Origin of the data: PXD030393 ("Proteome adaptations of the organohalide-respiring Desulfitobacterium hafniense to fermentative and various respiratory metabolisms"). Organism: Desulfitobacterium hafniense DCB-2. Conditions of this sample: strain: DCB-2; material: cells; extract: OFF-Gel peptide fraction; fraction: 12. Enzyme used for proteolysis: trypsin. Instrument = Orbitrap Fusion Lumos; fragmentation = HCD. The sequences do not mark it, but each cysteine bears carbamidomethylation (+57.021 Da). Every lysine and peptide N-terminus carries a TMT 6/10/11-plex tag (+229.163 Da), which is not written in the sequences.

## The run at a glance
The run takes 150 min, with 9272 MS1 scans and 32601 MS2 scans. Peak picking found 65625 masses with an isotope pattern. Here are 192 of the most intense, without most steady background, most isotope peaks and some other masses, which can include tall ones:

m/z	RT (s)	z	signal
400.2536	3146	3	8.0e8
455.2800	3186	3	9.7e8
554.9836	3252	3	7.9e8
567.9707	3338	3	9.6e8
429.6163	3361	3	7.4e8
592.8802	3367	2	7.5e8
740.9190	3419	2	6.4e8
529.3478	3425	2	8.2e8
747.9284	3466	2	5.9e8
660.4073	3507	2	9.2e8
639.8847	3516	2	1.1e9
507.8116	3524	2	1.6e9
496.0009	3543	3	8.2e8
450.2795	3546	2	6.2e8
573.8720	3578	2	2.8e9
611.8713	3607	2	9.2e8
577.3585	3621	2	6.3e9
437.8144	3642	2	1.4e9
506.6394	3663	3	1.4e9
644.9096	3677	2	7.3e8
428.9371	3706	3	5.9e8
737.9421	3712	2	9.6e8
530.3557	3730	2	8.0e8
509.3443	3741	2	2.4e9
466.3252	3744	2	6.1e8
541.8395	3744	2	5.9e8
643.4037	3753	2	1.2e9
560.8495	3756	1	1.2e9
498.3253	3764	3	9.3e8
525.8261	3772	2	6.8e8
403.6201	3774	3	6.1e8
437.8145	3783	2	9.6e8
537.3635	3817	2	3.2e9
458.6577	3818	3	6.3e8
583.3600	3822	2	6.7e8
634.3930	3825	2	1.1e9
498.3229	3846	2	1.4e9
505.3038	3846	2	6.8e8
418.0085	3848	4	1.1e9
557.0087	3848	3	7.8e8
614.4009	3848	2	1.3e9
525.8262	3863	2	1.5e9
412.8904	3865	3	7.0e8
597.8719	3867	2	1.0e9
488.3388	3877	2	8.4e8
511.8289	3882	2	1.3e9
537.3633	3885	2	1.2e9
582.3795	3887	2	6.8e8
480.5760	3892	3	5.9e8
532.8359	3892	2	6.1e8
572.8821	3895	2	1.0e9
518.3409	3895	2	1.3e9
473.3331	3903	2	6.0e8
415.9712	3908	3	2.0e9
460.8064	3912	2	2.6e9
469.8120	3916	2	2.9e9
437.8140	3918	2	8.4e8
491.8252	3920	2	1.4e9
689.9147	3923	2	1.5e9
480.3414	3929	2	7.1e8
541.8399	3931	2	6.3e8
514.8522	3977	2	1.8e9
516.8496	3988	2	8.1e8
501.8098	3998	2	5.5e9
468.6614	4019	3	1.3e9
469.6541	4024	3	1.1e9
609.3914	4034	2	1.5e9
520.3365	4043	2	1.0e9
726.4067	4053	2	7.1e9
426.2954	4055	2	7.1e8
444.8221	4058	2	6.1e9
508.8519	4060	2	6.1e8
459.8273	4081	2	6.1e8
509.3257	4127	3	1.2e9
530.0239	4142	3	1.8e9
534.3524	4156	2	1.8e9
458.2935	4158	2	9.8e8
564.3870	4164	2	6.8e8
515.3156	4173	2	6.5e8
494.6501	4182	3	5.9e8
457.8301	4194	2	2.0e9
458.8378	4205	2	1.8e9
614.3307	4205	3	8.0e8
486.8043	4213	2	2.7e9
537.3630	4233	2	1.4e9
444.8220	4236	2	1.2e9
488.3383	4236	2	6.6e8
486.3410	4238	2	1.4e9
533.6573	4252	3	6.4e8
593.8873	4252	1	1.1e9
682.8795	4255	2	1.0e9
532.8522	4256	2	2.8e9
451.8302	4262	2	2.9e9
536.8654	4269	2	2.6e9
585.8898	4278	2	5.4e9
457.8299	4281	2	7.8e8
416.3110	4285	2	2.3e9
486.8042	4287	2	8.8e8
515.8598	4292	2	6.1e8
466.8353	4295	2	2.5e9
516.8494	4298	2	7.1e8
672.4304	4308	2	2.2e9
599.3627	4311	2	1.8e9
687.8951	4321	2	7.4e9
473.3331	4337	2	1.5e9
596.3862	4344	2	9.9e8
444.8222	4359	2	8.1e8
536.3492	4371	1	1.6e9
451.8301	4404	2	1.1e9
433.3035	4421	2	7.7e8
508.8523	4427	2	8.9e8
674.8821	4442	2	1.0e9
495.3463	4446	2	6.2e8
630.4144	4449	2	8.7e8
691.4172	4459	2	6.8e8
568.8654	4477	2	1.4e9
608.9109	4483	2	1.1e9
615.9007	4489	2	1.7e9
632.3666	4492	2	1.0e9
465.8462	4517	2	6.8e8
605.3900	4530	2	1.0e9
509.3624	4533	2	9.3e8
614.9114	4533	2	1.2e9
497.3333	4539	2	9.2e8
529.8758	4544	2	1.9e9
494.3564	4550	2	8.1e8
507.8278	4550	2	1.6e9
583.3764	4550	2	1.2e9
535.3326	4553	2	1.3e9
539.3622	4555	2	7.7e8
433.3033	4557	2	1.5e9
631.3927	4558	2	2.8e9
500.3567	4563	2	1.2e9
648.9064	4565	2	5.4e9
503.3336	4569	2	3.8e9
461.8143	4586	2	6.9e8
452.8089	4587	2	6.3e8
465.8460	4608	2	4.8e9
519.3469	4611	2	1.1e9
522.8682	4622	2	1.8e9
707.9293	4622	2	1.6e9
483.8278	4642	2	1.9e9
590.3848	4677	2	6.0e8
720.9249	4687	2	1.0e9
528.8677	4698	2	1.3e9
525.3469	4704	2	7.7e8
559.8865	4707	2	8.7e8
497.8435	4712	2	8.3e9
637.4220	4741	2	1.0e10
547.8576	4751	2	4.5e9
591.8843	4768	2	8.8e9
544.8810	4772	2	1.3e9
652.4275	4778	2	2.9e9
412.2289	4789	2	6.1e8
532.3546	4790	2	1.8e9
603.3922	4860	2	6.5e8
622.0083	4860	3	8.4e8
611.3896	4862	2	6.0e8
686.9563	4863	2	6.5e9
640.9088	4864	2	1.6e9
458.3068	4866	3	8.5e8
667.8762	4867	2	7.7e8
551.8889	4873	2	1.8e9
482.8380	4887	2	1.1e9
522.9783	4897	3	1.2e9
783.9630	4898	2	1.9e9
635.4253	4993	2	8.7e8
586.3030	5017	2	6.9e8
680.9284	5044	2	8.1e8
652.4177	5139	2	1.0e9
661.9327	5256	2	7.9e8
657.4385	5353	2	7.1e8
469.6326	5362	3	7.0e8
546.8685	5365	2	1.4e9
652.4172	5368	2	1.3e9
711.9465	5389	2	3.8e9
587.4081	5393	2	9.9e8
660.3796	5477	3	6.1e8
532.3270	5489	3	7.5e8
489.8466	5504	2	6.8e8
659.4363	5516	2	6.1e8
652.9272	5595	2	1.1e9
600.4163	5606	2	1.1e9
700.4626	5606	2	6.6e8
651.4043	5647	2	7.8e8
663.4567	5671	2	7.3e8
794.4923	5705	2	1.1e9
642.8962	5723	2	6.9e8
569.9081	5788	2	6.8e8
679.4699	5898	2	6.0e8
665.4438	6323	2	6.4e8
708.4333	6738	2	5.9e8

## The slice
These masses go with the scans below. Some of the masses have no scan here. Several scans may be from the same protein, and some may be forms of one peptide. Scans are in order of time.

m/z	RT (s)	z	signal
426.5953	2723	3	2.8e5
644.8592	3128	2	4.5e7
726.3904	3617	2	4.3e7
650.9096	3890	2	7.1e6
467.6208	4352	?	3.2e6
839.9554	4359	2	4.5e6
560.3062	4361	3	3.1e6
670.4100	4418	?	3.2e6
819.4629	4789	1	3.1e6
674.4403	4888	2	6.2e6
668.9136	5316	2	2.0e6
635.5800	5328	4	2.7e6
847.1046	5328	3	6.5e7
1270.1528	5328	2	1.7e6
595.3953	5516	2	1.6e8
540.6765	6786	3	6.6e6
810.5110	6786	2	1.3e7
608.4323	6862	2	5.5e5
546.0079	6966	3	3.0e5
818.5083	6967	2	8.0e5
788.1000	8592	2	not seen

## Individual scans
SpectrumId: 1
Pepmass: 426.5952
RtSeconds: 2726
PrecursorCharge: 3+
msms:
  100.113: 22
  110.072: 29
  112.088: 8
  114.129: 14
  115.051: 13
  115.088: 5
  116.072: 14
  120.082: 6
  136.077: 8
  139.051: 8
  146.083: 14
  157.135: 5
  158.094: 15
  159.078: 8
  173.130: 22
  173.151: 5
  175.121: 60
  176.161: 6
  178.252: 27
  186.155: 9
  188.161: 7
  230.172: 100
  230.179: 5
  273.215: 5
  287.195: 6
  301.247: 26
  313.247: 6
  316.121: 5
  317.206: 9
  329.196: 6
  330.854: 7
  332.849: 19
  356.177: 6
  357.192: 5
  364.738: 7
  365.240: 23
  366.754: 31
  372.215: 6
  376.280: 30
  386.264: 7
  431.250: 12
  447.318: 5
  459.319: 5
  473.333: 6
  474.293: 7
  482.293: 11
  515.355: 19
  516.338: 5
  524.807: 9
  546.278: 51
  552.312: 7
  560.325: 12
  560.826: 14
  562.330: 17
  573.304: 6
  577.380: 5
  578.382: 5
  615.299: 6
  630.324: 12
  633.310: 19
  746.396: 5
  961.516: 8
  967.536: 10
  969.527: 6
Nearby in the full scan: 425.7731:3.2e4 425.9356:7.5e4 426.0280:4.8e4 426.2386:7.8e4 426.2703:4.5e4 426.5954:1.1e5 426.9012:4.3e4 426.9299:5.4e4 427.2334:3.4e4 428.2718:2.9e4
Peak annotations: 175.121 is y(1) +R, 366.754 is y(4)(2+) +SIK, 317.206 is b(1) +S, 431.250 is b(2) +N, 546.278 is b(3) +D, 633.310 is b(4) +S, 746.396 is b(5) +I, 158.094 is y(1)-NH3, 515.355 is y(2)-NH3, 615.299 is b(4)-H2O, 112.088 is immonium R-NH3, 230.172 is whole tag
Interpretation: SNDSIKR
Chance of being right: 0.85
From: L-gulonate 3-dehydrogenase (Dhaf_3999, B8FSZ3)

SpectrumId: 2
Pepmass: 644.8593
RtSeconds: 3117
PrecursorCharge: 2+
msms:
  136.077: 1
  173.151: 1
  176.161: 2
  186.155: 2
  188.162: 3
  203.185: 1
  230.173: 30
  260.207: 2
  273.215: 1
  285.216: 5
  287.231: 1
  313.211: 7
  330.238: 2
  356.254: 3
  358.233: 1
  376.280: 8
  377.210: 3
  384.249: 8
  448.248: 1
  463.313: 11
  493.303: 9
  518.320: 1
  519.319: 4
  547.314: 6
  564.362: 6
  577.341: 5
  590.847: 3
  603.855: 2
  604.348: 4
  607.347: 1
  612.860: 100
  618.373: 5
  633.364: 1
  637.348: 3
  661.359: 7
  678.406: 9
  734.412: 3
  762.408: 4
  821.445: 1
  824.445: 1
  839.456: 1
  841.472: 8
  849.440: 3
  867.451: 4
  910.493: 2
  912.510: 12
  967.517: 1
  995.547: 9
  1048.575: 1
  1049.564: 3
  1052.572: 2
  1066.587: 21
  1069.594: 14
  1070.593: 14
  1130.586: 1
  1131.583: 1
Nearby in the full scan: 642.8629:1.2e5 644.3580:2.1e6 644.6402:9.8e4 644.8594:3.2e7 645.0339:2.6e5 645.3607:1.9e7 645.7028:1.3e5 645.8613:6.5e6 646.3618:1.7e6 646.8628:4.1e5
Peak annotations: 376.280 is y(1) +K, 463.313 is y(2) +S, 564.362 is y(3) +T, 678.406 is y(4) +N, 841.472 is y(5) +Y, 912.510 is y(6) +A, 377.210 is b(1) +M(ox), 448.248 is b(2) +A, 824.445 is y(5)-NH3, 384.249 is b(2)-CH4SO, 547.314 is b(3)-CH4SO, 661.359 is b(4)-CH4SO, 762.408 is b(5)-CH4SO, 849.440 is b(6)-CH4SO, 612.860 is p-CH4SO(2+), 136.077 is immonium Y, 230.173 is whole tag
Interpretation: M(ox)AYNTSK
Chance of being right: 0.99
From: 4-phytase (Dhaf_0453, B8G1Z7)

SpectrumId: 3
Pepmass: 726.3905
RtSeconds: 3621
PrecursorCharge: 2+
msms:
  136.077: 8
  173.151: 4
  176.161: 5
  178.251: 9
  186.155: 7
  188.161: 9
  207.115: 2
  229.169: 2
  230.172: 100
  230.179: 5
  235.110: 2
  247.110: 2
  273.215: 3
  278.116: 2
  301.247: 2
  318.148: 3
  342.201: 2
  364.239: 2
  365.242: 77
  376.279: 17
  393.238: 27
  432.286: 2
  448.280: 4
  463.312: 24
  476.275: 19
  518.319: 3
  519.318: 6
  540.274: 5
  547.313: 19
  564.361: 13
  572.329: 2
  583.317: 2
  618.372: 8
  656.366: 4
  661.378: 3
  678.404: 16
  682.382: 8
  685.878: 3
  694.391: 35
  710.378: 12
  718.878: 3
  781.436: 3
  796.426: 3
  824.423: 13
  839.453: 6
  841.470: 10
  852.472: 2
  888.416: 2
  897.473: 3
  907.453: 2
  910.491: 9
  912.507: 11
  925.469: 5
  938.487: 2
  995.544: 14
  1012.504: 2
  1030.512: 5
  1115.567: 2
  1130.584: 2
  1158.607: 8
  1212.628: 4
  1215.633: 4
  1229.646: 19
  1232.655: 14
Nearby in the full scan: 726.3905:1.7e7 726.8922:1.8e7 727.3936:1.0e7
Against scan 2, this peptide measures about 163.06 Da heavier. Shared peaks include scan 2's y(1), y(2), y(3), y(4), y(5) and y(6). Shifted by that mass: scan 2's b(1) to 540.274 (b(2) here).
Peak annotations: 376.279 is y(1) +K, 463.312 is y(2) +S, 564.361 is y(3) +T, 678.404 is y(4) +N, 841.470 is y(5) +Y, 912.507 is y(6) +A, 393.238 is b(1) +Y, 540.274 is b(2) +M(ox), 888.416 is b(5) +AYN, 661.378 is y(4)-NH3, 995.544 is y(7)-CH4SO, 476.275 is b(2)-CH4SO, 547.313 is b(3)-CH4SO, 710.378 is b(4)-CH4SO, 824.423 is b(5)-CH4SO, 925.469 is b(6)-CH4SO, 1012.504 is b(7)-CH4SO, 365.242 is a(1), 583.317 is a(3), 694.391 is p-CH4SO(2+), 136.077 is immonium Y, 230.172 is whole tag
Interpretation: YM(ox)AYNTSK
Chance of being right: 0.99
From: 4-phytase (Dhaf_0453, B8G1Z7)

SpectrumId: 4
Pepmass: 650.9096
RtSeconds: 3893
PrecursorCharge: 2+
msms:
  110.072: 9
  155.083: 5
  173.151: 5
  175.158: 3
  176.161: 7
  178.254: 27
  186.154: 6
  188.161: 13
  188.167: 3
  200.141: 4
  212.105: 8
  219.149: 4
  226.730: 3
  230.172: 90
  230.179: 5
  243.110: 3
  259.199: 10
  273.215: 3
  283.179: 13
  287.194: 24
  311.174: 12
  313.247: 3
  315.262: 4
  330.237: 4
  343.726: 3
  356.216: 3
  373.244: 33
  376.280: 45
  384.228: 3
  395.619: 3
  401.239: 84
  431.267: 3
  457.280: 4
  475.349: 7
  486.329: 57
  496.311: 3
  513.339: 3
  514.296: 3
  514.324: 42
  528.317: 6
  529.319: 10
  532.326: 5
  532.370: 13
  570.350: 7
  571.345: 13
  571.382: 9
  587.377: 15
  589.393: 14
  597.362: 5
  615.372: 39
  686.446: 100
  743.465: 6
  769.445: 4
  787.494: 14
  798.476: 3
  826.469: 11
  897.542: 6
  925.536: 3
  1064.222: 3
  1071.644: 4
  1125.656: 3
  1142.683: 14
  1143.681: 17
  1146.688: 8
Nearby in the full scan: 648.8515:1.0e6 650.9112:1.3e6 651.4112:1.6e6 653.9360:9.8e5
Peak annotations: 376.280 is y(1) +K, 475.349 is y(2) +V, 532.370 is y(3) +G, 589.393 is y(4) +G, 686.446 is y(5) +P, 343.726 is y(5)(2+), 787.494 is y(6) +T, 287.194 is b(1) +G, 401.239 is b(2) +N, 514.324 is b(3) +I, 615.372 is b(4) +T, 769.445 is b(6) +PG, 826.469 is b(7) +G, 925.536 is b(8) +V, 571.382 is y(4)-H2O, 496.311 is b(3)-H2O, 597.362 is b(4)-H2O, 259.199 is a(1), 373.244 is a(2), 486.329 is a(3), 587.377 is a(4), 798.476 is a(7), 897.542 is a(8), 155.083 is int PG, 212.105 is int PGG, 311.174 is int PGGV, 230.172 is whole tag
Interpretation: GNITPGGVK
Chance of being right: 0.99
From: NADH dehydrogenase (Ubiquinone) 30 kDa subunit (Dhaf_4284, B8FUL9)

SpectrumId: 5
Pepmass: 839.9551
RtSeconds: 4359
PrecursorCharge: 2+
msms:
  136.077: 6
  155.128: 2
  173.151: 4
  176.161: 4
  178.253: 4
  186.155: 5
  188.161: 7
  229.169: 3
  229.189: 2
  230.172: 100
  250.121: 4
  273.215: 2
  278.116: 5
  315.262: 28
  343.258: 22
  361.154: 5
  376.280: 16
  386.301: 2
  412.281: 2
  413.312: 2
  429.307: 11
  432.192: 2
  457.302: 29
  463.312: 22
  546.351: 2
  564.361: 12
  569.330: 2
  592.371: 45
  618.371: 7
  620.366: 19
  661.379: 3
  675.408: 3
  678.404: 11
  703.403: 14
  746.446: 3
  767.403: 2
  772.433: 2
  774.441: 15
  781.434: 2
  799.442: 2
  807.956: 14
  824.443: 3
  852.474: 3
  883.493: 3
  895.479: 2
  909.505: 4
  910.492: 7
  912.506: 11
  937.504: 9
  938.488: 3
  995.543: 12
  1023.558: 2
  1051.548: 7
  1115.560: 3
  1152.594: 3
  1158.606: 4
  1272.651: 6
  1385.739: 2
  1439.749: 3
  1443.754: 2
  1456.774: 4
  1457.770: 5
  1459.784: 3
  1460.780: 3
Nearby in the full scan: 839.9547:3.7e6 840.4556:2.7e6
Relative to scan 3, the neutral mass is about 227.13 Da heavier. Shared peaks include scan 3's y(1), y(2), y(3), y(4) and y(6). Shifted by that mass: scan 3's b(1) to 620.366 (b(3) here), b(2) to 767.403 (b(4) here), b(5) to 1115.560 (b(7) here).
Peak annotations: 376.280 is y(1) +K, 463.312 is y(2) +S, 564.361 is y(3) +T, 678.404 is y(4) +N, 912.506 is y(6) +AY, 343.258 is b(1) +I, 457.302 is b(2) +N, 620.366 is b(3) +Y, 767.403 is b(4) +M(ox), 1115.560 is b(7) +AYN, 546.351 is y(3)-H2O, 661.379 is y(4)-NH3, 824.443 is y(5)-NH3, 895.479 is y(6)-NH3, 995.543 is y(7)-CH4SO, 1158.606 is y(8)-CH4SO, 1272.651 is y(9)-CH4SO, 703.403 is b(4)-CH4SO, 774.441 is b(5)-CH4SO, 937.504 is b(6)-CH4SO, 1051.548 is b(7)-CH4SO, 1152.594 is b(8)-CH4SO, 315.262 is a(1), 429.307 is a(2), 592.371 is a(3), 807.956 is p-CH4SO(2+), 250.121 is int NY-CO, 278.116 is int NY, 136.077 is immonium Y, 230.172 is whole tag
Interpretation: INYM(ox)AYNTSK
Chance of being right: 0.99
From: 4-phytase (Dhaf_0453, B8G1Z7)

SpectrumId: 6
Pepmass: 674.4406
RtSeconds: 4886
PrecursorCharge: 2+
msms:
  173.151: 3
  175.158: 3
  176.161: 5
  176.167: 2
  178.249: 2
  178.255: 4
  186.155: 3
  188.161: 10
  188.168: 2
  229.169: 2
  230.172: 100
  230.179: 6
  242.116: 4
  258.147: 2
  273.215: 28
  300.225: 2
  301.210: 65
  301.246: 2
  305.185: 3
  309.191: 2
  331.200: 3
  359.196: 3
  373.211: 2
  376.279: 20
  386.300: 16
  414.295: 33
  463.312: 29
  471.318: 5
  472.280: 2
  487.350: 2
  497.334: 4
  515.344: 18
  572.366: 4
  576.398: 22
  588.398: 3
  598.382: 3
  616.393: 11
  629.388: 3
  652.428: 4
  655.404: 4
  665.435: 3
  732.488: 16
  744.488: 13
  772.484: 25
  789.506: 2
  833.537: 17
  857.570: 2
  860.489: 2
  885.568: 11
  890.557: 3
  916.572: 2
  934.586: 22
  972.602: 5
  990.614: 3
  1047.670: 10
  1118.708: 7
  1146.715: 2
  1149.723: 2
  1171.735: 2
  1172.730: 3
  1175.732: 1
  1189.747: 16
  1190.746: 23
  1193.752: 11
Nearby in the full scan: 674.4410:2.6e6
Peak annotations: 376.279 is y(1) +K, 463.312 is y(2) +S, 576.398 is y(3) +L, 732.488 is y(5) +GV, 833.537 is y(6) +T, 934.586 is y(7) +T, 1047.670 is y(8) +I, 301.210 is b(1) +A, 414.295 is b(2) +I, 515.344 is b(3) +T, 616.393 is b(4) +T, 772.484 is b(6) +GV, 885.568 is b(7) +L, 972.602 is b(8) +S, 916.572 is y(7)-H2O, 497.334 is b(3)-H2O, 598.382 is b(4)-H2O, 655.404 is b(5)-H2O, 273.215 is a(1), 386.300 is a(2), 487.350 is a(3), 588.398 is a(4), 744.488 is a(6), 857.570 is a(7), 665.435 is p-H2O(2+), 258.147 is int TGV, 359.196 is int TTGV, 373.211 is int ITTG, 230.172 is whole tag
Interpretation: AITTGVLSK
Chance of being right: 0.99
From: NADH dehydrogenase (Ubiquinone) 30 kDa subunit (Dhaf_4284, B8FUL9)

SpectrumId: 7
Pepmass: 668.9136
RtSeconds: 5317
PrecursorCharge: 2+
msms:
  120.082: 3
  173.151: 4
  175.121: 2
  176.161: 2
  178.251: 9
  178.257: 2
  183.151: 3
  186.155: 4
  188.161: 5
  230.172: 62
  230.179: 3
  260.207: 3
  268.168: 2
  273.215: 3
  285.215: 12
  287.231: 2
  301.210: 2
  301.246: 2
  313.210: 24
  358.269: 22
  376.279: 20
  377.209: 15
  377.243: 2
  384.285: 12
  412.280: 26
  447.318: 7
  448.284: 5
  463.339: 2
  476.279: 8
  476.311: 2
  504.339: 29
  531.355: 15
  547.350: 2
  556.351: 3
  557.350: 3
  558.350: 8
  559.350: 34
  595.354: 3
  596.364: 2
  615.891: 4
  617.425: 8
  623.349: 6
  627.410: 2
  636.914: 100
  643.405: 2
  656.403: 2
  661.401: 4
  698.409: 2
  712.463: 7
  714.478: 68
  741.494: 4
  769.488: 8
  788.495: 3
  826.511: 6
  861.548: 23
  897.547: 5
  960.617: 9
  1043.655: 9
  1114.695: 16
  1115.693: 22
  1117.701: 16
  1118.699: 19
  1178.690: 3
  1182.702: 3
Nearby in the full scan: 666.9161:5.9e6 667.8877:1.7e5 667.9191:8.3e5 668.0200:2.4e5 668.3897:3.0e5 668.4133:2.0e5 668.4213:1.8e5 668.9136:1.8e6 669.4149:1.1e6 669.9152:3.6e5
Peak annotations: 376.279 is y(1) +K, 447.318 is y(2) +A, 504.339 is y(3) +G, 617.425 is y(4) +L, 714.478 is y(5) +P, 861.548 is y(6) +F, 960.617 is y(7) +V, 377.209 is b(1) +M(ox), 476.279 is b(2) +V, 623.349 is b(3) +F, 358.269 is y(1)-H2O, 412.280 is b(2)-CH4SO, 559.350 is b(3)-CH4SO, 656.403 is b(4)-CH4SO, 769.488 is b(5)-CH4SO, 826.511 is b(6)-CH4SO, 897.547 is b(7)-CH4SO, 448.284 is a(2), 595.354 is a(3), 636.914 is p-CH4SO(2+), 268.168 is int PLG, 120.082 is immonium F, 230.172 is whole tag
Interpretation: M(ox)VFPLGAK
Chance of being right: 0.99
From: Proton-translocating NADH-quinone oxidoreductase, chain M (Dhaf_3742, B8FRJ8)

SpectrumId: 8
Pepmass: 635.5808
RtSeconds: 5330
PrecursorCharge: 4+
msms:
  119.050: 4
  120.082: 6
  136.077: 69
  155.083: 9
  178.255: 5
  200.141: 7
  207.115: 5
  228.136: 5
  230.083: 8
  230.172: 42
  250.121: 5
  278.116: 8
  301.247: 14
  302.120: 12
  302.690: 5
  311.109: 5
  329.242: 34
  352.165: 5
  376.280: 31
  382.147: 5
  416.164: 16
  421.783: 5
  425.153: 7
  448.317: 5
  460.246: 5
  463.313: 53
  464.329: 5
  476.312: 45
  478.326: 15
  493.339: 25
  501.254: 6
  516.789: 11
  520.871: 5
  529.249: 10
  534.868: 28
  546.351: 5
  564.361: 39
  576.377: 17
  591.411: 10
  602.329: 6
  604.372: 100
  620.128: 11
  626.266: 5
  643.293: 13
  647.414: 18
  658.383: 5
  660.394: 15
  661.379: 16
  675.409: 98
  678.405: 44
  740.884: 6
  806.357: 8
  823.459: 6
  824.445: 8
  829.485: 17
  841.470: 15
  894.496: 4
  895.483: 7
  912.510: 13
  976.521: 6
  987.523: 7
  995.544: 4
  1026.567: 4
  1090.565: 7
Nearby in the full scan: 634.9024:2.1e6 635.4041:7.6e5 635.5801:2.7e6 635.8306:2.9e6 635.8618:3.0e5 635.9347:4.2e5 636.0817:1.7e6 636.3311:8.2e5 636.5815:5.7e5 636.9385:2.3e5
Against scan 5, the neutral mass is about 860.40 Da heavier. The peaks in common include scan 5's y(1), y(2), y(3), y(4) and y(6).
Peak annotations: 376.280 is y(1) +K, 463.313 is y(2) +S, 564.361 is y(3) +T, 678.405 is y(4) +N, 841.470 is y(5) +Y, 912.510 is y(6) +A, 329.242 is b(1) +V, 476.312 is b(2) +F, 604.372 is b(3) +Q, 675.409 is b(4) +A, 829.485 is b(6) +PG, 976.521 is b(7) +M(ox), 1090.565 is b(8) +N, 546.351 is y(3)-H2O, 660.394 is y(4)-H2O, 661.379 is y(4)-NH3, 823.459 is y(5)-H2O, 824.445 is y(5)-NH3, 894.496 is y(6)-H2O, 895.483 is y(6)-NH3, 995.544 is y(7)-CH4SO, 658.383 is b(4)-NH3, 1026.567 is b(8)-CH4SO, 301.247 is a(1), 448.317 is a(2), 576.377 is a(3), 647.414 is a(4), 155.083 is int PG, 200.141 is int NI-CO, 228.136 is int NI, 250.121 is int NY-CO, 278.116 is int NY, 302.120 is int PGM(ox), 311.109 is int YM(ox), 382.147 is int YM(ox)A, 416.164 is int PGM(ox)N, 425.153 is int NYM(ox), 529.249 is int PGM(ox)NI, 643.293 is int PGM(ox)NIN, 120.082 is immonium F, 136.077 is immonium Y, 230.172 is whole tag
Interpretation: VFQAPGM(ox)NINYM(ox)AYNTSK
Chance of being right: 0.99
From: 4-phytase (Dhaf_0453, B8G1Z7)

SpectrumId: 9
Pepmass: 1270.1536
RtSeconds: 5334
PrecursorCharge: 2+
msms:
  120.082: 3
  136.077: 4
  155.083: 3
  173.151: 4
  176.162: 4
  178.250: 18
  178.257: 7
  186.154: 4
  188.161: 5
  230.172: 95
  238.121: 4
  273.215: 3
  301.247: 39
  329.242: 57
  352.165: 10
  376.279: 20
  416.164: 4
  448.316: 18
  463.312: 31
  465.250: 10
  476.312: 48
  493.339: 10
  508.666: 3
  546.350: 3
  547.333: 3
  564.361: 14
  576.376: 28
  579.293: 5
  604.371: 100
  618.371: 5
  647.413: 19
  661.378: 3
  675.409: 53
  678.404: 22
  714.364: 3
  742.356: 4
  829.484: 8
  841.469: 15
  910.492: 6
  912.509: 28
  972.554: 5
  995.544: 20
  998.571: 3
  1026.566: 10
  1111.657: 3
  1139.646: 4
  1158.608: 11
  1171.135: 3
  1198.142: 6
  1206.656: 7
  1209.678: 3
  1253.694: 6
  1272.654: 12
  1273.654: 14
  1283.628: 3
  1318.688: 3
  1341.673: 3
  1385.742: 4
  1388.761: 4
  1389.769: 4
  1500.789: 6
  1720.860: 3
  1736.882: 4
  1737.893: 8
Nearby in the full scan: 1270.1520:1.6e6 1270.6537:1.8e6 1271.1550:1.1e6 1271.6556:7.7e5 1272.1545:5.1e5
Same neutral mass as scan 8, in a different charge state and at about the same time. Recurring here: that scan's b(4), b(6), y(1), y(2), y(3), y(4), y(5) and y(6).
Peak annotations: 376.279 is y(1) +K, 463.312 is y(2) +S, 564.361 is y(3) +T, 678.404 is y(4) +N, 841.469 is y(5) +Y, 912.509 is y(6) +A, 329.242 is b(1) +V, 476.312 is b(2) +F, 604.371 is b(3) +Q, 675.409 is b(4) +A, 829.484 is b(6) +PG, 546.350 is y(3)-H2O, 547.333 is y(3)-NH3, 661.378 is y(4)-NH3, 995.544 is y(7)-CH4SO, 1158.608 is y(8)-CH4SO, 1272.654 is y(9)-CH4SO, 1385.742 is y(10)-CH4SO, 1026.566 is b(8)-CH4SO, 1139.646 is b(9)-CH4SO, 1253.694 is b(10)-CH4SO, 301.247 is a(1), 448.316 is a(2), 576.376 is a(3), 647.413 is a(4), 155.083 is int PG, 416.164 is int PGM(ox)N, 120.082 is immonium F, 136.077 is immonium Y, 230.172 is whole tag, 1273.654 is y(9)-CH4SO+i
Interpretation: VFQAPGM(ox)NINYM(ox)AYNTSK
Chance of being right: 0.99
From: 4-phytase (Dhaf_0453, B8G1Z7)

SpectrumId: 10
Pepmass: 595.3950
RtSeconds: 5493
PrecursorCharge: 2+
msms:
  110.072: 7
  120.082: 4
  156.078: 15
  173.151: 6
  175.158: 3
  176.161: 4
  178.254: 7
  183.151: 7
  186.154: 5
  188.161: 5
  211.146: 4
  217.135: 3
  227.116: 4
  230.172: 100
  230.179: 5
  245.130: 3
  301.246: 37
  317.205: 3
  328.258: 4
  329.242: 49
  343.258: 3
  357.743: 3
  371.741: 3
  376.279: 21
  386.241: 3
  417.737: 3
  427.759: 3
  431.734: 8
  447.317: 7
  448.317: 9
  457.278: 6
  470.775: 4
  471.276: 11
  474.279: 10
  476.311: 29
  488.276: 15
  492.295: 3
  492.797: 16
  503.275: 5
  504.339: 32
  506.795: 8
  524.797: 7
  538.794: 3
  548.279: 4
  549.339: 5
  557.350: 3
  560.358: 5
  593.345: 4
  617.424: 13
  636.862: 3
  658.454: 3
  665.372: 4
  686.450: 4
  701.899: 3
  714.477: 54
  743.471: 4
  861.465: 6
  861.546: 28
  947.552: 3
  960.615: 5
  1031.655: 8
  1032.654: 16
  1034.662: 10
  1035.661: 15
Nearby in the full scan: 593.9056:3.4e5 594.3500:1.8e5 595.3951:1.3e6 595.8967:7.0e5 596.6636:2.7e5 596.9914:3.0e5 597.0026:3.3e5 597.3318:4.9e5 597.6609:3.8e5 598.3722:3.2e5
Against scan 7, this peptide measures about 147.04 Da lighter. The peaks in common include that scan's y(1), y(2), y(3), y(4), y(5) and y(6). Shifted by that mass: scan 7's b(2) to 329.242 (b(1) here), b(3) to 476.311 (b(2) here).
Peak annotations: 376.279 is y(1) +K, 447.317 is y(2) +A, 504.339 is y(3) +G, 617.424 is y(4) +L, 714.477 is y(5) +P, 357.743 is y(5)(2+), 861.546 is y(6) +F, 329.242 is b(1) +V, 476.311 is b(2) +F, 686.450 is b(4) +PL, 743.471 is b(5) +G, 301.246 is a(1), 448.317 is a(2), 658.454 is a(4), 183.151 is int PL-CO, 211.146 is int PL, 217.135 is int FP-CO, 245.130 is int FP, 120.082 is immonium F, 230.172 is whole tag
Interpretation: VFPLGAK
Chance of being right: 0.99
From: Proton-translocating NADH-quinone oxidoreductase, chain M (Dhaf_3742, B8FRJ8)

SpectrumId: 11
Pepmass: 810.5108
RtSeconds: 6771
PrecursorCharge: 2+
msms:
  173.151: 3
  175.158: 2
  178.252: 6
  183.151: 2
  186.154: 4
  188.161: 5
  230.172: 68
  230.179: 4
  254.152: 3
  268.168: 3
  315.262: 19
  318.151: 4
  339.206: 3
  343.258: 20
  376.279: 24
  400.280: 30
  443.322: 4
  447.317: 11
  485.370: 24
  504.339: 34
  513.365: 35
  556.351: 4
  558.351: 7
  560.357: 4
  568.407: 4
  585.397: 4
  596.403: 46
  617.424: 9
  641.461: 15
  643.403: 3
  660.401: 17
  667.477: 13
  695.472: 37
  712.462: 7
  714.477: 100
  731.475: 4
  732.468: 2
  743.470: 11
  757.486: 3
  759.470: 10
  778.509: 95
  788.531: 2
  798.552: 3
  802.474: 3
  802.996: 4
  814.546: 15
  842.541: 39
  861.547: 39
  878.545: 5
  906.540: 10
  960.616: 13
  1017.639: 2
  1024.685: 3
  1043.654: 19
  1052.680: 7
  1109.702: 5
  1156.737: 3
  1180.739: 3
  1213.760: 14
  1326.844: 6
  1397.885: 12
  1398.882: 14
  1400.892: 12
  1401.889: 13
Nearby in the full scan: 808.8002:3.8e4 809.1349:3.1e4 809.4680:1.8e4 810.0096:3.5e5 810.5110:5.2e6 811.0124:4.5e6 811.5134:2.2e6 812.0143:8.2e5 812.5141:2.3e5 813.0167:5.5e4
Relative to scan 7, this peptide measures about 283.19 Da heavier. The peaks in common include scan 7's y(1), y(2), y(3), y(4), y(5), y(6) and y(7). Moved by the same mass: that scan's b(1) to 660.401 (b(4) here), b(2) to 759.470 (b(5) here), b(3) to 906.540 (b(6) here).
Peak annotations: 376.279 is y(1) +K, 447.317 is y(2) +A, 504.339 is y(3) +G, 617.424 is y(4) +L, 714.477 is y(5) +P, 861.547 is y(6) +F, 960.616 is y(7) +V, 343.258 is b(1) +L, 400.280 is b(2) +G, 513.365 is b(3) +L, 660.401 is b(4) +M(ox), 759.470 is b(5) +V, 906.540 is b(6) +F, 1043.654 is y(8)-CH4SO, 1156.737 is y(9)-CH4SO, 1213.760 is y(10)-CH4SO, 596.403 is b(4)-CH4SO, 695.472 is b(5)-CH4SO, 842.541 is b(6)-CH4SO, 1052.680 is b(8)-CH4SO, 1109.702 is b(9)-CH4SO, 1180.739 is b(10)-CH4SO, 315.262 is a(1), 485.370 is a(3), 731.475 is a(5), 878.545 is a(6), 778.509 is p-CH4SO(2+), 268.168 is int PLG, 318.151 is int GLM(ox), 339.206 is int PLGA, 230.172 is whole tag
Interpretation: LGLM(ox)VFPLGAK
Chance of being right: 0.99
From: Proton-translocating NADH-quinone oxidoreductase, chain M (Dhaf_3742, B8FRJ8)

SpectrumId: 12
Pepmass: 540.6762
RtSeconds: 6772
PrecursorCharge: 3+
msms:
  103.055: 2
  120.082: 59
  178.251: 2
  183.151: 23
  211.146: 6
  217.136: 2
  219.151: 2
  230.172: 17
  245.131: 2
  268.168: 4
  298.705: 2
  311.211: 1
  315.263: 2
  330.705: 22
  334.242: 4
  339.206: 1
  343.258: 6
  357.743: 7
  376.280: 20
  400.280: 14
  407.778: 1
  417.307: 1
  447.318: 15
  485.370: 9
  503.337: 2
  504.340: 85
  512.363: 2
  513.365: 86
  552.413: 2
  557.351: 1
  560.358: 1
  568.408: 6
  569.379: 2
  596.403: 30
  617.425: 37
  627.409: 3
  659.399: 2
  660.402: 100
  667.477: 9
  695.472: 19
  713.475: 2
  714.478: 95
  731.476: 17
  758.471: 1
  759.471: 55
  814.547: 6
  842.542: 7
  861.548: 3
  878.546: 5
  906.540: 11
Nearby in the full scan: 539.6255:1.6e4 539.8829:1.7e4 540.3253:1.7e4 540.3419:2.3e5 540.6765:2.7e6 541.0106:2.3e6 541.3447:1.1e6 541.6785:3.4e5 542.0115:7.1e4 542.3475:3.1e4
Same neutral mass as scan 11, in a different charge state and at about the same time. Recurring here: scan 11's b(5), b(6), y(1), y(2), y(3), y(4), y(5) and y(6).
Peak annotations: 376.280 is y(1) +K, 447.318 is y(2) +A, 504.340 is y(3) +G, 617.425 is y(4) +L, 714.478 is y(5) +P, 357.743 is y(5)(2+), 861.548 is y(6) +F, 343.258 is b(1) +L, 400.280 is b(2) +G, 513.365 is b(3) +L, 660.402 is b(4) +M(ox), 759.471 is b(5) +V, 906.540 is b(6) +F, 596.403 is b(4)-CH4SO, 695.472 is b(5)-CH4SO, 842.542 is b(6)-CH4SO, 315.263 is a(1), 485.370 is a(3), 731.476 is a(5), 878.546 is a(6), 183.151 is int PL-CO, 211.146 is int PL, 217.136 is int FP-CO, 245.131 is int FP, 268.168 is int PLG, 339.206 is int PLGA, 120.082 is immonium F, 230.172 is whole tag
Interpretation: LGLM(ox)VFPLGAK
Chance of being right: 0.99
From: Proton-translocating NADH-quinone oxidoreductase, chain M (Dhaf_3742, B8FRJ8)

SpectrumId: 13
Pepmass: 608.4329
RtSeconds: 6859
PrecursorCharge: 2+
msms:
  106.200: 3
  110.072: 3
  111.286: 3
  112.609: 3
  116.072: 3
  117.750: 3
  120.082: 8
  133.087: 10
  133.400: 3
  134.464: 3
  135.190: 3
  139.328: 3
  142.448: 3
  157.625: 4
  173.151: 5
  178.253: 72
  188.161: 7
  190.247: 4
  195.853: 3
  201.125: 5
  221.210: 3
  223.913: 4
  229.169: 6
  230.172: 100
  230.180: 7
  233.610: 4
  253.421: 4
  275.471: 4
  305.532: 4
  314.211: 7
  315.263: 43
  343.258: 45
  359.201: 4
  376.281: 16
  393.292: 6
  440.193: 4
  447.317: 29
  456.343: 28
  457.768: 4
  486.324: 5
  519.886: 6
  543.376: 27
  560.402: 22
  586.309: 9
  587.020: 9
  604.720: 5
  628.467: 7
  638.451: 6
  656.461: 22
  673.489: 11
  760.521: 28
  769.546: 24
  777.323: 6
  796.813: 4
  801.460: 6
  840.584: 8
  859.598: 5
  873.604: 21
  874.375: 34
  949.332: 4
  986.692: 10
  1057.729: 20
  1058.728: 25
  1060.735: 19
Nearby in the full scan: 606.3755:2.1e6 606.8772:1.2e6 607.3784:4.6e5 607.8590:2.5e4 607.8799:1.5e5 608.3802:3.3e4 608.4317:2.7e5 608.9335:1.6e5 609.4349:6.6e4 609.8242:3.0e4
Peak annotations: 376.281 is y(1) +K, 447.317 is y(2) +A, 560.402 is y(3) +L, 673.489 is y(4) +L, 760.521 is y(5) +S, 873.604 is y(6) +L, 343.258 is b(1) +L, 456.343 is b(2) +L, 543.376 is b(3) +S, 656.461 is b(4) +L, 769.546 is b(5) +L, 840.584 is b(6) +A, 638.451 is b(4)-H2O, 315.263 is a(1), 628.467 is a(4), 201.125 is int LS, 314.211 is int LSL, 230.172 is whole tag
Interpretation: LLSLLAK
Chance of being right: 0.50
Not ruled out: ILSIIAK, 0.50
Mass alone cannot separate the I and L versions.
From: histidine kinase (Dhaf_4780, B8FZ23)

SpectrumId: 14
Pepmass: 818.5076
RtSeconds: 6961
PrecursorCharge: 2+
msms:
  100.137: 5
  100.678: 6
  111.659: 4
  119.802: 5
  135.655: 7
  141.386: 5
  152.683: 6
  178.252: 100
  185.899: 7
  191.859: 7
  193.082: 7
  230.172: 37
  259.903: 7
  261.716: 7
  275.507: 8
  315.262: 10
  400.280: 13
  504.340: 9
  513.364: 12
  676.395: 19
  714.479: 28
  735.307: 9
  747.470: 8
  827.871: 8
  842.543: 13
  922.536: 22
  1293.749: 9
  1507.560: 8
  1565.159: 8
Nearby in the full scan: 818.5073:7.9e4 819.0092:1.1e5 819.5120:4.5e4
Relative to scan 11, this peptide measures about 15.99 Da heavier. Shared peaks include scan 11's b(2), b(3), y(3) and y(5). Moved by the same mass: that scan's b(4) to 676.395, b(6) to 922.536.
Peak annotations: 504.340 is y(3) +GAK, 714.479 is y(5) +PL, 1293.749 is y(10), 400.280 is b(2) +LG, 513.364 is b(3) +L, 676.395 is b(4) +M(diox), 922.536 is b(6) +VF, 315.262 is a(1), 230.172 is whole tag
Interpretation: LGLM(diox)VFPLGAK
Chance of being right: 0.90
From: Proton-translocating NADH-quinone oxidoreductase, chain M (Dhaf_3742, B8FRJ8)

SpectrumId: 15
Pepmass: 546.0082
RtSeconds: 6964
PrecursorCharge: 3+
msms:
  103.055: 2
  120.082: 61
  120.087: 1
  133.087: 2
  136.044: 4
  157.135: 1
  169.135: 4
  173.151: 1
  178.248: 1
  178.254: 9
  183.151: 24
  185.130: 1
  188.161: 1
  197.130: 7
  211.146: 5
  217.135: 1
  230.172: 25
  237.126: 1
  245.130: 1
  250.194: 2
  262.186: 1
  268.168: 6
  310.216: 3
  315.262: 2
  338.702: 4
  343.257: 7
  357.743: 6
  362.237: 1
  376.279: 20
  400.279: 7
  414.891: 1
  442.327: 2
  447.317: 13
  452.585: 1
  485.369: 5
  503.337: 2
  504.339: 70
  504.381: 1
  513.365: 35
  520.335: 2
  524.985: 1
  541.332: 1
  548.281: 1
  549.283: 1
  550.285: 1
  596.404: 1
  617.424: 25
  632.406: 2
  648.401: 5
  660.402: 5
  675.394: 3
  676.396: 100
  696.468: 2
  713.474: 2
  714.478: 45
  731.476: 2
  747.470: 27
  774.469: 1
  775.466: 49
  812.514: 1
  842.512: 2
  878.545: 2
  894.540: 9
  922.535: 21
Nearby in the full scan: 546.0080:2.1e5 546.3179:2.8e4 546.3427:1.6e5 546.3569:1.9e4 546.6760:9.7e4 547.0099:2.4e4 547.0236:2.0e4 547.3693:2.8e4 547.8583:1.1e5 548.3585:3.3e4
Same neutral mass as scan 14, at another charge and at about the same time. Shared peaks include scan 14's b(2), b(3), b(4), b(6), y(3) and y(5).
Peak annotations: 376.279 is y(1) +K, 447.317 is y(2) +A, 504.339 is y(3) +G, 617.424 is y(4) +L, 714.478 is y(5) +P, 357.743 is y(5)(2+), 343.257 is b(1) +L, 400.279 is b(2) +G, 513.365 is b(3) +L, 676.396 is b(4) +M(diox), 775.466 is b(5) +V, 922.535 is b(6) +F, 315.262 is a(1), 485.369 is a(3), 648.401 is a(4), 747.470 is a(5), 894.540 is a(6), 183.151 is int PL-CO, 211.146 is int PL, 217.135 is int FP-CO, 245.130 is int FP, 268.168 is int PLG, 120.082 is immonium F, 230.172 is whole tag
Interpretation: LGLM(diox)VFPLGAK
Chance of being right: 0.90
From: Proton-translocating NADH-quinone oxidoreductase, chain M (Dhaf_3742, B8FRJ8)

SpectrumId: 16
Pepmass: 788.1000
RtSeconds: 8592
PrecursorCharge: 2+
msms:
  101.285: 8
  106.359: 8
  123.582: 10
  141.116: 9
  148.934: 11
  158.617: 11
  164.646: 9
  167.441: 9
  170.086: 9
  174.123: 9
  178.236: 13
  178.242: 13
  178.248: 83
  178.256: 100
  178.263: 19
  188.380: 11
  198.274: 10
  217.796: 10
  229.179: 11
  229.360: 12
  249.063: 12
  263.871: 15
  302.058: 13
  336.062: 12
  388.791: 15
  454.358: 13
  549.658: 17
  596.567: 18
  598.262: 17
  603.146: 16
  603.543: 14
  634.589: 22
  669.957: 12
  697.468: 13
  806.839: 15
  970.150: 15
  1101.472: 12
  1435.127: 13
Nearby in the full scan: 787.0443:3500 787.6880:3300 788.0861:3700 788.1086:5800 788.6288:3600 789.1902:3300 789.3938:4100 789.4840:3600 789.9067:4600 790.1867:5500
Peak annotations: nothing assigned
Interpretation: no peptide assigned

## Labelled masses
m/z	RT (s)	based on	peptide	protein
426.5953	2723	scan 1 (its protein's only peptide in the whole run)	SNDSIKR	L-gulonate 3-dehydrogenase (B8FSZ3) (rests on one peptide)
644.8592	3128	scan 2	M(ox)AYNTSK	4-phytase (B8G1Z7)
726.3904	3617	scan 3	YM(ox)AYNTSK	4-phytase (B8G1Z7)
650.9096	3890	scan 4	GNITPGGVK	NADH dehydrogenase (Ubiquinone) 30 kDa subunit (B8FUL9)
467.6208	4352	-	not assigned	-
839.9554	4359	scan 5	INYM(ox)AYNTSK	4-phytase (B8G1Z7)
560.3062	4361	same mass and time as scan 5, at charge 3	INYM(ox)AYNTSK	4-phytase (B8G1Z7)
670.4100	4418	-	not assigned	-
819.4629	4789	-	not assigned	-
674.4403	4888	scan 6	AITTGVLSK	NADH dehydrogenase (Ubiquinone) 30 kDa subunit (B8FUL9)
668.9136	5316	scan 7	M(ox)VFPLGAK	Proton-translocating NADH-quinone oxidoreductase, chain M (B8FRJ8)
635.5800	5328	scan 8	VFQAPGM(ox)NINYM(ox)AYNTSK	4-phytase (B8G1Z7)
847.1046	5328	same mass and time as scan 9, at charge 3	VFQAPGM(ox)NINYM(ox)AYNTSK	4-phytase (B8G1Z7)
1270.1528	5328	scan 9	VFQAPGM(ox)NINYM(ox)AYNTSK	4-phytase (B8G1Z7)
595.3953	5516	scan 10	VFPLGAK	Proton-translocating NADH-quinone oxidoreductase, chain M (B8FRJ8)
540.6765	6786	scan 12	LGLM(ox)VFPLGAK	Proton-translocating NADH-quinone oxidoreductase, chain M (B8FRJ8)
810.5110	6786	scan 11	LGLM(ox)VFPLGAK	Proton-translocating NADH-quinone oxidoreductase, chain M (B8FRJ8)
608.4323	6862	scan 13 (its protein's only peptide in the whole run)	LLSLLAK (I or L uncertain)	histidine kinase (B8FZ23) (rests on one peptide)
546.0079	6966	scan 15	LGLM(diox)VFPLGAK	Proton-translocating NADH-quinone oxidoreductase, chain M (B8FRJ8)
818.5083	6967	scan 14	LGLM(diox)VFPLGAK	Proton-translocating NADH-quinone oxidoreductase, chain M (B8FRJ8)
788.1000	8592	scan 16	not assigned	-

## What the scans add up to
- Scans 2, 3, 5, 8 and 9: 4 peptides of 4-phytase (Dhaf_0453, B8G1Z7). These scans cover residues 280-297 of its 526 residues.
- Scans 4 and 6: 2 peptides of NADH dehydrogenase (Ubiquinone) 30 kDa subunit (Dhaf_4284, B8FUL9). These scans cover residues 331-339 and 378-386 of its 551 residues.
- Scans 7, 10, 11, 12, 14 and 15: 3 peptides of Proton-translocating NADH-quinone oxidoreductase, chain M (Dhaf_3742, B8FRJ8). These scans cover residues 281-291 of its 519 residues.